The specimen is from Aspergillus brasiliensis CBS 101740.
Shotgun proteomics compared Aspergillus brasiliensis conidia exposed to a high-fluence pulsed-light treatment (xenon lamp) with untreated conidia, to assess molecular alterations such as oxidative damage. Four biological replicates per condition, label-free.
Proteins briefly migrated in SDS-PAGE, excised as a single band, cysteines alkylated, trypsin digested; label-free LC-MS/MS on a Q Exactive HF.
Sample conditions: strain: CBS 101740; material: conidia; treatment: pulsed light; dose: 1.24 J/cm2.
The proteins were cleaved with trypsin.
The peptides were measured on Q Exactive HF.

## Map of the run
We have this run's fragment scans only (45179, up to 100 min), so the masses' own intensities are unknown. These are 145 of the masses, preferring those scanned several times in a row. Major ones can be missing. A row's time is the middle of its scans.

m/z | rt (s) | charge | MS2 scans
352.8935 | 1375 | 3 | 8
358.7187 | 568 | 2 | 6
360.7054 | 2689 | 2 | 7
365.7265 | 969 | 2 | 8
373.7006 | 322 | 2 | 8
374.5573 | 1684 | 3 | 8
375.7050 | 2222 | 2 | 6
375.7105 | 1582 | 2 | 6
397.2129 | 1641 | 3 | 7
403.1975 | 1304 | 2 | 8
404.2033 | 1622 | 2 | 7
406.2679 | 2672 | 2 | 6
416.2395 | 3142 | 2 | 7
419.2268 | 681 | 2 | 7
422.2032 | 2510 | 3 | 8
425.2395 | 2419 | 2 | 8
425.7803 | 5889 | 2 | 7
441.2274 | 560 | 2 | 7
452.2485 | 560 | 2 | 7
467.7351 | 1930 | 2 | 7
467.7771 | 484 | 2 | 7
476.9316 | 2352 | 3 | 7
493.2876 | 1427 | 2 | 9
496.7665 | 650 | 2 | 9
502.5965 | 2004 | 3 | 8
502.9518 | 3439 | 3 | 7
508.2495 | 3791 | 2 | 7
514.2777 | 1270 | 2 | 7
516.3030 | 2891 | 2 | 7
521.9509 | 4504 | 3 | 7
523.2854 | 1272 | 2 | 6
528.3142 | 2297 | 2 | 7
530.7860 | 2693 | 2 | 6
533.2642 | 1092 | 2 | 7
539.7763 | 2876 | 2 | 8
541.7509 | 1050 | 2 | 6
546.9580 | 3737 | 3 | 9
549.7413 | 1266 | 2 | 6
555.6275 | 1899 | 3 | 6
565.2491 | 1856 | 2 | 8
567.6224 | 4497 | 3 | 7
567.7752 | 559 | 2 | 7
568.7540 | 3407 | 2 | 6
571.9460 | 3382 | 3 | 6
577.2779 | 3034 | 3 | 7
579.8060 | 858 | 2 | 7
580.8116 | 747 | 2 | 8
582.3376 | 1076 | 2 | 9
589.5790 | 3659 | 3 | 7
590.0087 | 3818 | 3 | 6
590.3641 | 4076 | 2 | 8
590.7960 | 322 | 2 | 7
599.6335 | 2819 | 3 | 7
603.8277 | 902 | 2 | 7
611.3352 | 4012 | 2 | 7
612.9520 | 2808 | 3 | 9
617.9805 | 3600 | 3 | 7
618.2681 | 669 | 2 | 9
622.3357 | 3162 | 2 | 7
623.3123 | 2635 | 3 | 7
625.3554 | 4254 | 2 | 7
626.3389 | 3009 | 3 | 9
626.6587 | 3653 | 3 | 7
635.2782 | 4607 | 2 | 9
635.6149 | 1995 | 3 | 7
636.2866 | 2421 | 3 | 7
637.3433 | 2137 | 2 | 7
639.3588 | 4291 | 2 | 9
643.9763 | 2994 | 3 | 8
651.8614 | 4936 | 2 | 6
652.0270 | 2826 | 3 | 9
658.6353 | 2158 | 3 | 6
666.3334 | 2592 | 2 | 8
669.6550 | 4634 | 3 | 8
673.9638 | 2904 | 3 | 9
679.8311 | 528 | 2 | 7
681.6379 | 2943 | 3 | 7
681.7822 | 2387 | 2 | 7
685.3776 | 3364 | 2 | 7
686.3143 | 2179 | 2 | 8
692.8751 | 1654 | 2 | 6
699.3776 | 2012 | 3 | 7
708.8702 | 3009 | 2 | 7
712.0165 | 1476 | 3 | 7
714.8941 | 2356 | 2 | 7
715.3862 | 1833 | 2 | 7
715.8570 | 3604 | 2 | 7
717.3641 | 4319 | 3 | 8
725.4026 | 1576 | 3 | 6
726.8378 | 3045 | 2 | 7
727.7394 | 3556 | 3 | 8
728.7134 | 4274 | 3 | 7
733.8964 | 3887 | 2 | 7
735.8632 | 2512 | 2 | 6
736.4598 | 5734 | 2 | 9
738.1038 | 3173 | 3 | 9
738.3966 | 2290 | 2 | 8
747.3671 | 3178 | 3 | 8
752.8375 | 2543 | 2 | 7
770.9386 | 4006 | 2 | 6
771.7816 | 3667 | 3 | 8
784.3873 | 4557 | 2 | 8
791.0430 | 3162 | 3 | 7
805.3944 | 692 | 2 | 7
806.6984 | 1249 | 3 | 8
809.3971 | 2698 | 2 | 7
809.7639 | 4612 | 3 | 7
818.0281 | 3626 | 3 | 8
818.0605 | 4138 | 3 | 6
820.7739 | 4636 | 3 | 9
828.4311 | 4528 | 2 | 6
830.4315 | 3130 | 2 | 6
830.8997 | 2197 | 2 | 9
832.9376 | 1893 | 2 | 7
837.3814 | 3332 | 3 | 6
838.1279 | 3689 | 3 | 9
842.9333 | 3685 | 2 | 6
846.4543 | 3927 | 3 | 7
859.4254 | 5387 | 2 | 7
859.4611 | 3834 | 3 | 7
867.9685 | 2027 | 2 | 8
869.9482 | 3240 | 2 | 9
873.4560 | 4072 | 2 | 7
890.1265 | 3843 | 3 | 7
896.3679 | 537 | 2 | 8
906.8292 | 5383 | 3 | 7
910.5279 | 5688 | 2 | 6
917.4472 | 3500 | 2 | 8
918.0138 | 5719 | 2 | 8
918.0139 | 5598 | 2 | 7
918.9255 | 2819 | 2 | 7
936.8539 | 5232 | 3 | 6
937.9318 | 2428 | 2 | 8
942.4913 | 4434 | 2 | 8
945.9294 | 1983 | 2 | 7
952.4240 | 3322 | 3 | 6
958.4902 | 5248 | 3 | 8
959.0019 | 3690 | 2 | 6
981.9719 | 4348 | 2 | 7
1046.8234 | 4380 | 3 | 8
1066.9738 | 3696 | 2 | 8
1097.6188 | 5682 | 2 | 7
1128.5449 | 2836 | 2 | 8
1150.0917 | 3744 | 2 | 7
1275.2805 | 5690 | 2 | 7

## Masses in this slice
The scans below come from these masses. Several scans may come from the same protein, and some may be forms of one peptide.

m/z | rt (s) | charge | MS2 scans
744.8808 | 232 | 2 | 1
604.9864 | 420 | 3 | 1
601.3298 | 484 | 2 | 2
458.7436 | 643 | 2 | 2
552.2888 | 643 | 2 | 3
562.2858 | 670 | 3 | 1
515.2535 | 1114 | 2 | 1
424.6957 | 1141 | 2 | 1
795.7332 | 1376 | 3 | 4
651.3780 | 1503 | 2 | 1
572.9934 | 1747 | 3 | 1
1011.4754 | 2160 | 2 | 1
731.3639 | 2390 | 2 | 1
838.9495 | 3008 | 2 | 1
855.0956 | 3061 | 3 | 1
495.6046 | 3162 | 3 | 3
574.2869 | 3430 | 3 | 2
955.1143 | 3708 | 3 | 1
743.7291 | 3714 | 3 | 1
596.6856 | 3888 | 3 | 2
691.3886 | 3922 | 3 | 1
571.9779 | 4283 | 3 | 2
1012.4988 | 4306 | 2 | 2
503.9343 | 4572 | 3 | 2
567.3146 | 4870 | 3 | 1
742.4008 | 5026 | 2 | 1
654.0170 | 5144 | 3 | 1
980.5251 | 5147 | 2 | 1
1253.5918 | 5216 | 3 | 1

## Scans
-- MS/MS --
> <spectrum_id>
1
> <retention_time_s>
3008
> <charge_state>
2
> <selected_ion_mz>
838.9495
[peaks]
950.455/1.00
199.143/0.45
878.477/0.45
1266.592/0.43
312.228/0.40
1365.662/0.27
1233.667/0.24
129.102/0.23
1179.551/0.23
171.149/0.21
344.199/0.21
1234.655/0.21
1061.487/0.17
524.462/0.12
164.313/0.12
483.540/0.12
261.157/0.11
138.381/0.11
Best match: VVIVSTQPYSADEIR
Assignment confidence: high
Competing matches: n/a
From: RuvB-like helicase (ASPBRDRAFT_193598, A0A1L9UTQ0)
Annotation: a2 171.149, b2 199.143, b3 312.228, y8 950.455, y9-NH3 1061.487, y10 1179.551, y11 1266.592, y12 1365.662

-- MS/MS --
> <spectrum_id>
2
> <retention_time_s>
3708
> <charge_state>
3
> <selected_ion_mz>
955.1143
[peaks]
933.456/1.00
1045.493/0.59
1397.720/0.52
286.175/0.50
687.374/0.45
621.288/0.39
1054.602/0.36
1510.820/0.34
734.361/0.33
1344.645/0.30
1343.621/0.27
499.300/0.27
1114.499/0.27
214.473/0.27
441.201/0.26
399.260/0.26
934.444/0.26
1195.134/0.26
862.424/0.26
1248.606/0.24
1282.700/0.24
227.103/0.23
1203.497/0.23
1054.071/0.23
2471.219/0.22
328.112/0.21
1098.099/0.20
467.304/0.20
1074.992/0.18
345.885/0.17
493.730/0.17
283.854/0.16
Best match: KTEEVSEELPEVDEESVAQLSEETR with an M+1 precursor
Assignment confidence: high
Competing matches: n/a
From: Uncharacterized protein (ASPBRDRAFT_134507, A0A1L9U8C5)
Annotation: y5 621.288, y6 734.361, y7 862.424, y8 933.456, b9 1045.493, y11 1248.606

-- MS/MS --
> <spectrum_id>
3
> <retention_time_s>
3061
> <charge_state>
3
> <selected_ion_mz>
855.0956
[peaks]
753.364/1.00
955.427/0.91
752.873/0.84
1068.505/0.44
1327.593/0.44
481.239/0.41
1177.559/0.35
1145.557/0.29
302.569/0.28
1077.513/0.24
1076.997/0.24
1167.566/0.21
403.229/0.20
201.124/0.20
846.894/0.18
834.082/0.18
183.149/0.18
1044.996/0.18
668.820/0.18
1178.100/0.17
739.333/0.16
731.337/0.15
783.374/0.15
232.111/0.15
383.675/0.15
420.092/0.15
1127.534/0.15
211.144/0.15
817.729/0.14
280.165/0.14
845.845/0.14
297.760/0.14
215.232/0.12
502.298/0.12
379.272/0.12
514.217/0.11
Best match: LPTVPRPNM[+15.9949]TIC[+57.0215]VLGDQHDLDR
Assignment confidence: high
Competing matches: n/a
From: FAD/NAD(P)-binding domain-containing protein (ASPBRDRAFT_122481, A0A1L9UQ54)
Annotation: a2 183.149, b2 211.144, y6-NH3(2+) 383.675, y3 403.229, y6 783.374, y8 955.427, y9 1068.505, y18(2+) 1076.997, y10 1167.566, y11 1327.593

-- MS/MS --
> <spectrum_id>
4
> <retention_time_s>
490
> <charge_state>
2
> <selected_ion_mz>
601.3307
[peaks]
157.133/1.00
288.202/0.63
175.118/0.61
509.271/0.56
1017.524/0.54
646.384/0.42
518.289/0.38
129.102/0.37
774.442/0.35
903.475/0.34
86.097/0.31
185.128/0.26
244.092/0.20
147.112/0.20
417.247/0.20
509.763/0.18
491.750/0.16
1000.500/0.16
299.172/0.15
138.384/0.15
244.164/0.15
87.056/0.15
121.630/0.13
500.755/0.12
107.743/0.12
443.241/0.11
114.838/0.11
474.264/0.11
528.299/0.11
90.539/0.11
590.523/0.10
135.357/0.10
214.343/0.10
Best match: ALNEQKTEIR
Assignment confidence: very high
Competing matches: n/a
From: Glucose-6-phosphate 1-dehydrogenase (ASPBRDRAFT_37954, A0A1L9UVB2)
Annotation: immonium L/I 86.097, immonium N 87.056, a2 157.133, y1 175.118, b2 185.128, int(NE) 244.092, y2 288.202, b3 299.172, y3 417.247, y7-H2O(2+) 443.241, y8-NH3(2+) 500.755, y8(2+) 509.271, y4 518.289, y5 646.384, y6 774.442, y7 903.475, y8-NH3 1000.500, y8 1017.524

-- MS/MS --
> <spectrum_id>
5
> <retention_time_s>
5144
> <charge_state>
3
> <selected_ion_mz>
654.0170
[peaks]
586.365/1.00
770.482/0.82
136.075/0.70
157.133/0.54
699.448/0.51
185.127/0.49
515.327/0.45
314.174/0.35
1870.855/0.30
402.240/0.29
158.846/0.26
Best match: ALELGDLGEYEALALNLR
Assignment confidence: high
Competing matches: n/a
From: Uncharacterized protein (ASPBRDRAFT_134507, A0A1L9U8C5)
Annotation: immonium Y 136.075, a2 157.133, b2 185.127, y3 402.240, y4 515.327, y5 586.365, y6 699.448, y7 770.482

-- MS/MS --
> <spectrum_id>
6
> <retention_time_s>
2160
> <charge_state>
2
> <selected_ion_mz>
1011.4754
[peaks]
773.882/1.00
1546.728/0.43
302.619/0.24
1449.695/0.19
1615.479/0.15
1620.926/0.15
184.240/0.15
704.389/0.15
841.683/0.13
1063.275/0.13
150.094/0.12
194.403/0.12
Best match: ETTGSPPNQYNESETLVR
Assignment confidence: low
Competing matches: n/a
From: Vacuolar protein sorting-associated protein 26 (ASPBRDRAFT_39981, A0A1L9UT86), if the peptide is right
Annotation: y6 704.389, y13(2+) 773.882, y12 1449.695, y13 1546.728

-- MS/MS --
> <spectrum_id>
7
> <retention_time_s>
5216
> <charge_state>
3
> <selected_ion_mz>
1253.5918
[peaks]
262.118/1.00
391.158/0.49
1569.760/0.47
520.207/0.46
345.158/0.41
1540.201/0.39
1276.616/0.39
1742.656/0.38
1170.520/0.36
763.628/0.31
Best match: NFEEVPDVYNYYGELLLDQQNFSEAIEKFDK with an M+2 precursor
Assignment confidence: low
Competing matches: n/a
From: Uncharacterized protein (ASPBRDRAFT_134507, A0A1L9U8C5), if the peptide is right
Annotation: b2 262.118, b3 391.158, b4 520.207, y26(2+) 1569.760

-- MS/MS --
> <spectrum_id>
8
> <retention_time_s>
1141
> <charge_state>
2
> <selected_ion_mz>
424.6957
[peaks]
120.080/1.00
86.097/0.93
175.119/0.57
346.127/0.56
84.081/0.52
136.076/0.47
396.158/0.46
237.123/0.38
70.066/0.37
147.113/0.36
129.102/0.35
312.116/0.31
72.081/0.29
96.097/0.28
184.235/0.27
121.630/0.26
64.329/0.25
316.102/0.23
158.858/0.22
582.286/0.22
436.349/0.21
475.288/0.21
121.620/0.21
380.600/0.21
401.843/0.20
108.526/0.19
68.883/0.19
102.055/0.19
Best match: no reliable match

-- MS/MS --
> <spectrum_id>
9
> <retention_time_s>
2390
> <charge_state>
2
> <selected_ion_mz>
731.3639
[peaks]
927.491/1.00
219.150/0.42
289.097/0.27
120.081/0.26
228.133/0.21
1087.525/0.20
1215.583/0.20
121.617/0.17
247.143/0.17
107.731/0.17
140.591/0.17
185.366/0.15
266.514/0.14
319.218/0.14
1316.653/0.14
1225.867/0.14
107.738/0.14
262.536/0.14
Best match: FVQC[+57.0215]PEGELQVR
Assignment confidence: high
Competing matches: n/a
From: RuvB-like helicase (ASPBRDRAFT_193598, A0A1L9UTQ0)
Annotation: immonium F 120.081, a2 219.150, int(VQ) 228.133, b2 247.143, int(QC[+57.0215]) 289.097, y8 927.491, y9 1087.525, y10 1215.583

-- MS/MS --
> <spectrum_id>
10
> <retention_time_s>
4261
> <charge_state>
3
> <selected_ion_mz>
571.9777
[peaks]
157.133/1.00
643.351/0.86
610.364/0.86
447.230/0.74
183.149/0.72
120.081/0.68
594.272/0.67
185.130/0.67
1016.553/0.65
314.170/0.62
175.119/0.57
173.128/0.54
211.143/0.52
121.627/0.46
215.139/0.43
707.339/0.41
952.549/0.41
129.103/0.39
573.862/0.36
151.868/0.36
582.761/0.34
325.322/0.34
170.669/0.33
Best match: ALEAELAPIVIM[+15.9949]ASNR
Assignment confidence: high
Competing matches: n/a
From: RuvB-like helicase (ASPBRDRAFT_193598, A0A1L9UTQ0)
Annotation: a2 157.133, y1 175.119, int(PI-CO) 183.149, b2 185.130, int(PI) 211.143, b3 314.170, y4 447.230, y5 594.272, y6-CH4SO 643.351, y6 707.339, y9-CH4SO 952.549, y9 1016.553

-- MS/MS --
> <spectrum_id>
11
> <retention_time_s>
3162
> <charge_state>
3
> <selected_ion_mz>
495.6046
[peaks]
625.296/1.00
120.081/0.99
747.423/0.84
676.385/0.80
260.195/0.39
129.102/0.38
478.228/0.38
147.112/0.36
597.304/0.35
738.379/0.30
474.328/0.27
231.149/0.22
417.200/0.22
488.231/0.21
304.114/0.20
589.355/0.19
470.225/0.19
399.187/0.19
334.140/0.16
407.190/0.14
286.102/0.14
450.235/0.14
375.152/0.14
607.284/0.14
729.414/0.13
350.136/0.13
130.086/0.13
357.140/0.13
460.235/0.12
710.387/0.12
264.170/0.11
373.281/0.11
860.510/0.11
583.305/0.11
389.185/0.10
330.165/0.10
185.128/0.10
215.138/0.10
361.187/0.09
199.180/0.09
Best match: KYDAFLASDTLIK
Assignment confidence: very high
Competing matches: n/a
From: FAD/NAD(P)-binding domain-containing protein (ASPBRDRAFT_122481, A0A1L9UQ54)
Annotation: immonium F 120.081, y1-H2O 129.102, y1-NH3 130.086, y1 147.112, int(LA) 185.128, int(TL) 215.138, y2 260.195, a2 264.170, int(SDT-H2O) 286.102, int(SDT) 304.114, int(DTL) 330.165, int(DAF) 334.140, int(YDA) 350.136, y3 373.281, int(ASDT) 375.152, b3 407.190, int(SDTL) 417.200, a4 450.235, y4 474.328, b4 478.228, y5 589.355, a5 597.304, b5-H2O 607.284, b5 625.296, y6 676.385, a6 710.387, y7-H2O 729.414, b6 738.379, y7 747.423, y8 860.510

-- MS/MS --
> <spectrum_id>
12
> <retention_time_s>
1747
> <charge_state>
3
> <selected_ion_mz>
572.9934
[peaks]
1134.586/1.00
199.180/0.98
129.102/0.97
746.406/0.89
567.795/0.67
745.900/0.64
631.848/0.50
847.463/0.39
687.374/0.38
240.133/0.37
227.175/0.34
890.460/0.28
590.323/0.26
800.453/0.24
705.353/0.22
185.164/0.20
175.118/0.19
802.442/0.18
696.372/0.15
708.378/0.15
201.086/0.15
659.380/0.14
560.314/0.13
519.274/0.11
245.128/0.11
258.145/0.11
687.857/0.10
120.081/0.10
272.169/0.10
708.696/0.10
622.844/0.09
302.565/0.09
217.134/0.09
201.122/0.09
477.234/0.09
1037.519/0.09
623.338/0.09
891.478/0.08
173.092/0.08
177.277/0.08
Best match: IIVEKPFGKDLQSSR
Assignment confidence: very high
Competing matches: n/a
From: Glucose-6-phosphate 1-dehydrogenase (ASPBRDRAFT_37954, A0A1L9UVB2)
Annotation: immonium F 120.081, y1 175.118, a2 199.180, b2 227.175, int(EK-H2O) 240.133, y2-NH3 245.128, int(EK) 258.145, y4 477.234, y9(2+) 519.274, y10(2+) 567.795, y5 590.323, y11-H2O(2+) 622.844, y11-NH3(2+) 623.338, y11(2+) 631.848, y12-H2O(2+) 687.374, y12-NH3(2+) 687.857, y12(2+) 696.372, y6 705.353, y13(2+) 745.900, y13(2+) 13C 746.406, y14(2+) 802.442, y8 890.460, y9 1037.519, y10 1134.586

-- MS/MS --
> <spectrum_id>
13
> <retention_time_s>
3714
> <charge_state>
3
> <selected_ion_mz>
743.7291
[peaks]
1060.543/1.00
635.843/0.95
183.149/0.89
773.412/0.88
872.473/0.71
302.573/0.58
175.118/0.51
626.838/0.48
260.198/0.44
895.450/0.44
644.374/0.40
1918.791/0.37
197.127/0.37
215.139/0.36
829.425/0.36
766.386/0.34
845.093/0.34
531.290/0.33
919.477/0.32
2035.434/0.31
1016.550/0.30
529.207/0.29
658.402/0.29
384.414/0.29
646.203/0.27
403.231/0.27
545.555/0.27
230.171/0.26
Best match: IKEESEIIEGEVVEIQIDR with an M+1 precursor
Assignment confidence: high
Competing matches: n/a
From: RuvB-like helicase (ASPBRDRAFT_193598, A0A1L9UTQ0)
Annotation: y1 175.118, y3 403.231, y4 531.290, y5 644.374, y6 773.412, b7 829.425, y7 872.473

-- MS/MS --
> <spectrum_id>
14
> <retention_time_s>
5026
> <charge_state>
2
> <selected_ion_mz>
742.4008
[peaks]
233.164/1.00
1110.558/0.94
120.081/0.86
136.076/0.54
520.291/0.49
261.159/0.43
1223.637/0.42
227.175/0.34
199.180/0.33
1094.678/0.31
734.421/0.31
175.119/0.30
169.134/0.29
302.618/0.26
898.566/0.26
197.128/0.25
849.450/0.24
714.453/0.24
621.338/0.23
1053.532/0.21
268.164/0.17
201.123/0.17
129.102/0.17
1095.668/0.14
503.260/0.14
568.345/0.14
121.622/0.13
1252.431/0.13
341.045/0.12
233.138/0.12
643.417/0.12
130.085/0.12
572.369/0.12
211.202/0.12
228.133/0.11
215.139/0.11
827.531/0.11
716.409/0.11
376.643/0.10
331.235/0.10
Best match: LFLGGFDLTPTFR
Assignment confidence: very high
Competing matches: n/a
From: Vacuolar protein sorting-associated protein 26 (ASPBRDRAFT_39981, A0A1L9UT86)
Annotation: immonium F 120.081, y1 175.119, int(LT-H2O) 197.128, int(LT) 215.139, int(LGG) 228.133, a2 233.164, b2 261.159, y4-NH3 503.260, y4 520.291, y5 621.338, y6-H2O 716.409, y6 734.421, y7 849.450, y9 1053.532, y10 1110.558, y11 1223.637

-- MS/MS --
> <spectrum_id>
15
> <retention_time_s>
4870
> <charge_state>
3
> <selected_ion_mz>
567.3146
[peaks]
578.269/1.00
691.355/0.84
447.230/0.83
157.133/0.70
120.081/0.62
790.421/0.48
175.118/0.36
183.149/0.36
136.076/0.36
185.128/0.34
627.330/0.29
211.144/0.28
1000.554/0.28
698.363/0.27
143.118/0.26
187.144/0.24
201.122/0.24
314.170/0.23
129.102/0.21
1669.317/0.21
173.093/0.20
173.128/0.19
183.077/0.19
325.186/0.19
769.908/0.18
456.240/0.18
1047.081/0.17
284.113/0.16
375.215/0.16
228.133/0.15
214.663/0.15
Best match: ALEAELAPIVIMASNR with an M+2 precursor
Assignment confidence: very high
Competing matches: n/a
From: RuvB-like helicase (ASPBRDRAFT_193598, A0A1L9UTQ0)
Annotation: a2 157.133, y1 175.118, int(PI-CO) 183.149, b2 185.128, int(PI) 211.144, b3 314.170, y4 447.230, y5 578.269, b6 627.330, y6 691.355, b7 698.363, y7 790.421, y9 1000.554

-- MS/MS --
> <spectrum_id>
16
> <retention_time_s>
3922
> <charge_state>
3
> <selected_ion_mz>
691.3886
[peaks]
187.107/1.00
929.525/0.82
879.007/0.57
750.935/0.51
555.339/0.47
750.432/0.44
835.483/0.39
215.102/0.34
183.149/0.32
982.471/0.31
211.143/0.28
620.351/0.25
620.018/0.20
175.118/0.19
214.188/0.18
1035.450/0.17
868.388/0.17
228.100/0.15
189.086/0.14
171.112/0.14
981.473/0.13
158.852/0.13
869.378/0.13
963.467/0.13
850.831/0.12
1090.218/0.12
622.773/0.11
Best match: DVTSGIFKDIPRNELVIR
Assignment confidence: high
Competing matches: n/a
From: Glucose-6-phosphate 1-dehydrogenase (ASPBRDRAFT_37954, A0A1L9UVB2)
Annotation: int(GI) 171.112, y1 175.118, int(IP-CO) 183.149, a2 187.107, int(TS) 189.086, int(IP) 211.143, b2 215.102, y9(2+) 555.339, y16(3+) 620.018, y16(3+) 13C 620.351, y12(2+) 750.432, y12(2+) 13C 750.935, y14(2+) 835.483, y15(2+) 879.007, y16(2+) 929.525, b9 963.467

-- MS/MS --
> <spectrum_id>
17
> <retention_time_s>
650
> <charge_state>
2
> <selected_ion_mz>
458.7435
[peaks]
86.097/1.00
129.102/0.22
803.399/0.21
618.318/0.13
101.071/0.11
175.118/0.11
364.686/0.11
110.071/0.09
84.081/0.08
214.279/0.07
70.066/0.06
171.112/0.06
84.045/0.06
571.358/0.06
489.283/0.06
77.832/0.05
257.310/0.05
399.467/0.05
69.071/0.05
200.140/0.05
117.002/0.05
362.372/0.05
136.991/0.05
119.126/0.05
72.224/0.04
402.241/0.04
Best match: IGQESNLR
Assignment confidence: high
Competing matches: n/a
From: RuvB-like helicase (ASPBRDRAFT_193598, A0A1L9UTQ0)
Annotation: immonium E-H2O 84.045, immonium L/I 86.097, immonium Q 101.071, b2 171.112, y1 175.118, y6-H2O(2+) 364.686, y3 402.241, y5 618.318, y7 803.399

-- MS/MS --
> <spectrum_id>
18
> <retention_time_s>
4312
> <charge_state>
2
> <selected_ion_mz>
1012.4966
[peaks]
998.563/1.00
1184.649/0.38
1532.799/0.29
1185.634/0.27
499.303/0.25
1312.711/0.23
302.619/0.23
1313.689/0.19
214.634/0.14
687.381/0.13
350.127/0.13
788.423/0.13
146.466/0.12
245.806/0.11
Best match: FSDAAGYQWPLTSTPNRL
Assignment confidence: high
Competing matches: n/a
From: Glucose-6-phosphate 1-dehydrogenase (ASPBRDRAFT_37954, A0A1L9UVB2)
Annotation: y4 499.303, y6 687.381, y7 788.423, y9 998.563, y10 1184.649, y11 1312.711, y13 1532.799

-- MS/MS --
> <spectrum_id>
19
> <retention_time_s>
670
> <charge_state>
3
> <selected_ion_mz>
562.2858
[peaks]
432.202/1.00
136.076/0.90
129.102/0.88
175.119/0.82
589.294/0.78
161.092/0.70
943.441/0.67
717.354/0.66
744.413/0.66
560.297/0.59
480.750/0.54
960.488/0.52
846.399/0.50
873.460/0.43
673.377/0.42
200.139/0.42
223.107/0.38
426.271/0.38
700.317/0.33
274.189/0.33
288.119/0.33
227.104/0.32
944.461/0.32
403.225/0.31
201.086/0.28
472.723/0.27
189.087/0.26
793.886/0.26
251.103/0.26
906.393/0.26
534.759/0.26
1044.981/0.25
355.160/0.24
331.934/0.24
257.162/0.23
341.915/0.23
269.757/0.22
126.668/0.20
Best match: TSQKPVTPEQGEEVR
Assignment confidence: very high
Competing matches: n/a
From: GTP-binding protein rhoA (ASPBRDRAFT_44979, A0A1L9UGC6)
Annotation: a2 161.092, y1 175.119, b2 189.087, y2-NH3 257.162, y2 274.189, int(PEQ) 355.160, y3 403.225, int(KPVT) 426.271, y5 589.294, y6-NH3 700.317, y6 717.354, y7 846.399, y8 943.441
Another precursor seems to contribute: YSEALKPC[+57.0215]R, 2+, precursor 562.28. Ions: b2 251.103, y3 432.202, y4 560.297, y5 673.377, y7 873.460, y8 960.488

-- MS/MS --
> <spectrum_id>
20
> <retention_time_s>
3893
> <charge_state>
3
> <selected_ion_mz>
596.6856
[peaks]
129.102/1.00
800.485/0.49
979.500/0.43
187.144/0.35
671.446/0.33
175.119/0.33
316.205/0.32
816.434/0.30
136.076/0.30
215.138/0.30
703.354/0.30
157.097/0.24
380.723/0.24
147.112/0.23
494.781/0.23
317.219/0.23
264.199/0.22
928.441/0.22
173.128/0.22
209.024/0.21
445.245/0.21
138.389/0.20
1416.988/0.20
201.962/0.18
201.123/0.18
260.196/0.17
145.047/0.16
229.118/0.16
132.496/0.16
Best match: KRNFLETVELQIGLK
Assignment confidence: high
Competing matches: n/a
From: FAD/NAD(P)-binding domain-containing protein (ASPBRDRAFT_122481, A0A1L9UQ54)
Annotation: y1-H2O 129.102, y1 147.112, y2 260.196, y3 317.219, b7(2+) 445.245, b8(2+) 494.781, y6 671.446, y7 800.485

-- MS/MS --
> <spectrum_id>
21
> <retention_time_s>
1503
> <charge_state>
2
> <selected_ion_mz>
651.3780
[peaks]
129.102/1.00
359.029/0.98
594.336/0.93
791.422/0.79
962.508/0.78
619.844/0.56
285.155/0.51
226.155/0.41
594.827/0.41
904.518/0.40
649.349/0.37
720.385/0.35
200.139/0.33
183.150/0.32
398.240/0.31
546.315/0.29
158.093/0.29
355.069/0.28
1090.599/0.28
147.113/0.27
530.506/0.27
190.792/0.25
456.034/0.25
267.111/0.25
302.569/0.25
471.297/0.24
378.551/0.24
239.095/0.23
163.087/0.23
Best match: GLNLIAAHSHIR
Assignment confidence: high
Competing matches: n/a
From: RuvB-like helicase (ASPBRDRAFT_193598, A0A1L9UTQ0)
Annotation: y1-NH3 158.093, b3 285.155, b4 398.240, y5 649.349, y6 720.385, y7 791.422, y8 904.518

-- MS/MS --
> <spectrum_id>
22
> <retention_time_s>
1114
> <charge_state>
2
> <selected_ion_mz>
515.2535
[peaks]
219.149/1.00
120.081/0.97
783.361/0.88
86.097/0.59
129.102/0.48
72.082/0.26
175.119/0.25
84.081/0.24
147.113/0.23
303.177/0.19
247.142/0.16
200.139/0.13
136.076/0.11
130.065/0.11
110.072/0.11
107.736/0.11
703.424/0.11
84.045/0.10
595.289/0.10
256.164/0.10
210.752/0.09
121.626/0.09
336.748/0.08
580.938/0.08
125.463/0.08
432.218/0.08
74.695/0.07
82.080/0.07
Best match: FVSTYEQR
Assignment confidence: very high
Competing matches: n/a
From: RuvB-like helicase (ASPBRDRAFT_193598, A0A1L9UTQ0)
Annotation: immonium V 72.082, immonium E-H2O 84.045, immonium F 120.081, immonium Y 136.076, y1 175.119, a2 219.149, b2 247.142, y2 303.177, y3 432.218, y4 595.289, y6 783.361

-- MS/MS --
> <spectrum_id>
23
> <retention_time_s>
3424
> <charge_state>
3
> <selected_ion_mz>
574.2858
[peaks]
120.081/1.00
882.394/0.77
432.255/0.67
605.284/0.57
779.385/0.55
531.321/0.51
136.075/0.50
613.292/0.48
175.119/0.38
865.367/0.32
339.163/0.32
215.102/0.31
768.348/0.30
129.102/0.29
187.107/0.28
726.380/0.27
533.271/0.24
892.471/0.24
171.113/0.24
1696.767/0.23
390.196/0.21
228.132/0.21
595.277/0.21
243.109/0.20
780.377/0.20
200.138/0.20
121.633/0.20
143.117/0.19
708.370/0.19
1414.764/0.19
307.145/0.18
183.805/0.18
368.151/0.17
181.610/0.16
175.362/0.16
Best match: QNIEQLLNYSQNEK
Assignment confidence: very high
Competing matches: n/a
From: FAD/NAD(P)-binding domain-containing protein (ASPBRDRAFT_122481, A0A1L9UQ54)
Annotation: y1-H2O 129.102, immonium Y 136.075, b2 243.109, b3-NH3 339.163, y3 390.196, b5-H2O 595.277, y5 605.284, b5 613.292, b6-H2O 708.370, b6 726.380, y6 768.348, y7-NH3 865.367, y7 882.394

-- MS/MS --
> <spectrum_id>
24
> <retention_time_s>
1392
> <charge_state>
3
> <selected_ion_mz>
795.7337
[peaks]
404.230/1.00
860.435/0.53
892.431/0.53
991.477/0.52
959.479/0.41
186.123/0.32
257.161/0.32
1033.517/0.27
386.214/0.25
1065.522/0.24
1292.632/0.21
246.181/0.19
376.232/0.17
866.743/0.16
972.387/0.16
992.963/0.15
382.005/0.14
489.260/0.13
Best match: AGKFPTPVSHAEDM[+15.9949]ANKVNEVK
Assignment confidence: high
Competing matches: n/a
From: FAD/NAD(P)-binding domain-containing protein (ASPBRDRAFT_122481, A0A1L9UQ54)
Annotation: int(GK) 186.123, y2 246.181, b3 257.161, a4 376.232, b4-H2O 386.214, b4 404.230, y4 489.260, y16-CH4SO(2+) 860.435, y16(2+) 892.431, y18-CH4SO(2+) 959.479, y18(2+) 991.477, y11 1292.632

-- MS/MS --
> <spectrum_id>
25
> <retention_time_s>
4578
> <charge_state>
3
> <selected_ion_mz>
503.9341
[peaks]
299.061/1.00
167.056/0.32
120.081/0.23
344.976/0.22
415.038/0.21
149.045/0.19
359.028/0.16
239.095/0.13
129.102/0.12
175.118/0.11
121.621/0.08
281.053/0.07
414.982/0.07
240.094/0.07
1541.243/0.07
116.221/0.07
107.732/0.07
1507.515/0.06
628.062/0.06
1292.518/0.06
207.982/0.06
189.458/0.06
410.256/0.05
Best match: unidentified

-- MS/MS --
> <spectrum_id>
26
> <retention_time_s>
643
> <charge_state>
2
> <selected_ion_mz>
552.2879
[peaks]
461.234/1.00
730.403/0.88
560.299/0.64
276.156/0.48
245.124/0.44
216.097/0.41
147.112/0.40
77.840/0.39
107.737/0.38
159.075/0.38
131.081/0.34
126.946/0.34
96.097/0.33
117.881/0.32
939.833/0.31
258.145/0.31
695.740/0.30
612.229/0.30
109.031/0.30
Best match: ASSQGLVGQEK
Assignment confidence: very high
Competing matches: n/a
From: RuvB-like helicase (ASPBRDRAFT_193598, A0A1L9UTQ0)
Annotation: a2 131.081, y1 147.112, b2 159.075, int(SQ) 216.097, y2-H2O 258.145, y2 276.156, y4 461.234, y5 560.299, y7 730.403

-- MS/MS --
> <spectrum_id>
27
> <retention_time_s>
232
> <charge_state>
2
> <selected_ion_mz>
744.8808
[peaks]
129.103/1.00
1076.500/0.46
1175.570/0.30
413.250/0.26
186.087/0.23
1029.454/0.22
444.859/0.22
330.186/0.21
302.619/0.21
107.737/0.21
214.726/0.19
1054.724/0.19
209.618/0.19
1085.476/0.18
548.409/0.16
Best match: GQKVEVDEEKEAK
Assignment confidence: high
Competing matches: n/a
From: glycine--tRNA ligase (ASPBRDRAFT_58086, A0A1L9UB14)
Annotation: y1-H2O 129.103, b2 186.087, b4 413.250, y9 1076.500, y10 1175.570

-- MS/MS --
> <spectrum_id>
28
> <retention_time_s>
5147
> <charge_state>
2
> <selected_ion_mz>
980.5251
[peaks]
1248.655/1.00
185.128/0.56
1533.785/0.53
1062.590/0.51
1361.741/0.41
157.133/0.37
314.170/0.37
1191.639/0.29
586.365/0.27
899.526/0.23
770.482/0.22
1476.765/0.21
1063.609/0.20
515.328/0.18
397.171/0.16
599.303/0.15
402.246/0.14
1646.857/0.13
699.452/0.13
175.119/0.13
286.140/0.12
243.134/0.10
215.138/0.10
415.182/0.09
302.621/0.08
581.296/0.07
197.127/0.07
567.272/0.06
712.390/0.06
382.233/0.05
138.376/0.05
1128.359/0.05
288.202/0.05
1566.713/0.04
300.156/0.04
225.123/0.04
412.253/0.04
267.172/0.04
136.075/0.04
The same neutral mass as scan 5, in a different charge state and at about the same time. The peaks in common include that scan's b2, y3, y4, y5, y6 and y7.
Best match: ALELGDLGEYEALALNLR
Assignment confidence: very high
Competing matches: n/a
From: Uncharacterized protein (ASPBRDRAFT_134507, A0A1L9U8C5)
Annotation: immonium Y 136.075, a2 157.133, y1 175.119, b2 185.128, int(LE-CO) 215.138, int(LE-H2O) 225.123, int(LE) 243.134, int(LGD) 286.140, y2 288.202, int(ELG) 300.156, b3 314.170, y3 402.246, int(LALN) 412.253, int(ELGD) 415.182, y4 515.328, b6-H2O 581.296, y5 586.365, b6 599.303, y6 699.452, b7 712.390, y7 770.482, y8 899.526, y9 1062.590, y10 1191.639, y11 1248.655, y12 1361.741, y13 1476.765, y14 1533.785, y15 1646.857

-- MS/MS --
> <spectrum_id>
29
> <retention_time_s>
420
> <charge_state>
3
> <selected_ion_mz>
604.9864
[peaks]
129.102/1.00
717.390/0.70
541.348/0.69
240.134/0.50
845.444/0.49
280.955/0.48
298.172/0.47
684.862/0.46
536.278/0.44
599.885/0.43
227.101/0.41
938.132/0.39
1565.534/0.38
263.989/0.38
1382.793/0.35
Best match: TSQKPVTPEQGEEVRK
Assignment confidence: high
Competing matches: n/a
From: GTP-binding protein rhoA (ASPBRDRAFT_44979, A0A1L9UGC6)
Annotation: y1-H2O 129.102, y9(2+) 536.278, y12(2+) 684.862, y6 717.390, y7 845.444

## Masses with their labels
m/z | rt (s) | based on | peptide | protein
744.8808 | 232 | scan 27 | GQKVEVDEEKEAK | glycine--tRNA ligase (A0A1L9UB14)
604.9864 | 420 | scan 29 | TSQKPVTPEQGEEVRK | GTP-binding protein rhoA (A0A1L9UGC6)
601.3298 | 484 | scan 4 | ALNEQKTEIR | Glucose-6-phosphate 1-dehydrogenase (A0A1L9UVB2)
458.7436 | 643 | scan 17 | IGQESNLR | RuvB-like helicase (A0A1L9UTQ0)
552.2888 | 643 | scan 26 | ASSQGLVGQEK | RuvB-like helicase (A0A1L9UTQ0)
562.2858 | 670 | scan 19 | TSQKPVTPEQGEEVR | GTP-binding protein rhoA (A0A1L9UGC6)
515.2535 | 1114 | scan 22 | FVSTYEQR | RuvB-like helicase (A0A1L9UTQ0)
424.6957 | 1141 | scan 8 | unlabelled | -
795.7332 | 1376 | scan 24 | AGKFPTPVSHAEDM[+15.9949]ANKVNEVK | FAD/NAD(P)-binding domain-containing protein (A0A1L9UQ54)
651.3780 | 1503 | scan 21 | GLNLIAAHSHIR | RuvB-like helicase (A0A1L9UTQ0)
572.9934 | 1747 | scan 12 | IIVEKPFGKDLQSSR | Glucose-6-phosphate 1-dehydrogenase (A0A1L9UVB2)
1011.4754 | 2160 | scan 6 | ETTGSPPNQYNESETLVR (uncertain) | Vacuolar protein sorting-associated protein 26 (A0A1L9UT86), if the peptide is right
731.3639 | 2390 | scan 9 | FVQC[+57.0215]PEGELQVR | RuvB-like helicase (A0A1L9UTQ0)
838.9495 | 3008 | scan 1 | VVIVSTQPYSADEIR | RuvB-like helicase (A0A1L9UTQ0)
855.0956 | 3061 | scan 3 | LPTVPRPNM[+15.9949]TIC[+57.0215]VLGDQHDLDR | FAD/NAD(P)-binding domain-containing protein (A0A1L9UQ54)
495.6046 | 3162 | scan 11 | KYDAFLASDTLIK | FAD/NAD(P)-binding domain-containing protein (A0A1L9UQ54)
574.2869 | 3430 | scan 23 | QNIEQLLNYSQNEK | FAD/NAD(P)-binding domain-containing protein (A0A1L9UQ54)
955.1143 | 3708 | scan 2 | KTEEVSEELPEVDEESVAQLSEETR with an M+1 precursor | Uncharacterized protein (A0A1L9U8C5)
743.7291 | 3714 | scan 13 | IKEESEIIEGEVVEIQIDR with an M+1 precursor | RuvB-like helicase (A0A1L9UTQ0)
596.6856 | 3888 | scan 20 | KRNFLETVELQIGLK | FAD/NAD(P)-binding domain-containing protein (A0A1L9UQ54)
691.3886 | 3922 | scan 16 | DVTSGIFKDIPRNELVIR | Glucose-6-phosphate 1-dehydrogenase (A0A1L9UVB2)
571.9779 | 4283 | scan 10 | ALEAELAPIVIM[+15.9949]ASNR | RuvB-like helicase (A0A1L9UTQ0)
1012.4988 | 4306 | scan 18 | FSDAAGYQWPLTSTPNRL | Glucose-6-phosphate 1-dehydrogenase (A0A1L9UVB2)
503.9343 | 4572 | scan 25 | unlabelled | -
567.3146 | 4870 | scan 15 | ALEAELAPIVIMASNR with an M+2 precursor | RuvB-like helicase (A0A1L9UTQ0)
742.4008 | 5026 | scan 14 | LFLGGFDLTPTFR | Vacuolar protein sorting-associated protein 26 (A0A1L9UT86)
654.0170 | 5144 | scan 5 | ALELGDLGEYEALALNLR | Uncharacterized protein (A0A1L9U8C5)
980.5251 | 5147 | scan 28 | ALELGDLGEYEALALNLR | Uncharacterized protein (A0A1L9U8C5)
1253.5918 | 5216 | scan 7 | NFEEVPDVYNYYGELLLDQQNFSEAIEKFDK with an M+2 precursor (uncertain) | Uncharacterized protein (A0A1L9U8C5), if the peptide is right

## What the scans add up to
- Scans 1, 9, 10, 13, 15, 17, 21, 22 and 26: 8 peptides of RuvB-like helicase (ASPBRDRAFT_193598, A0A1L9UTQ0). These scans cover residues 16-27, 40-50, 130-148, 222-233, 313-328, 352-366, 391-398 and 440-447 of its 469 residues.
- Scans 2, 5 and 28: 2 peptides of Uncharacterized protein (ASPBRDRAFT_134507, A0A1L9U8C5). These scans cover residues 110-134 and 331-348 of its 629 residues. Scan 7 may belong here too.
- Scans 3, 11, 20, 23 and 24: 5 peptides of FAD/NAD(P)-binding domain-containing protein (ASPBRDRAFT_122481, A0A1L9UQ54). These scans cover residues 648-676, 692-713, 743-755 and 768-789 of its 854 residues.
- Scans 4, 12, 16 and 18: 4 peptides of Glucose-6-phosphate 1-dehydrogenase (ASPBRDRAFT_37954, A0A1L9UVB2). These scans cover residues 144-158, 335-344, 349-366 and 477-494 of its 494 residues.
- Scans 19 and 29: 2 peptides of GTP-binding protein rhoA (ASPBRDRAFT_44979, A0A1L9UGC6). These scans cover residues 134-149 of its 193 residues.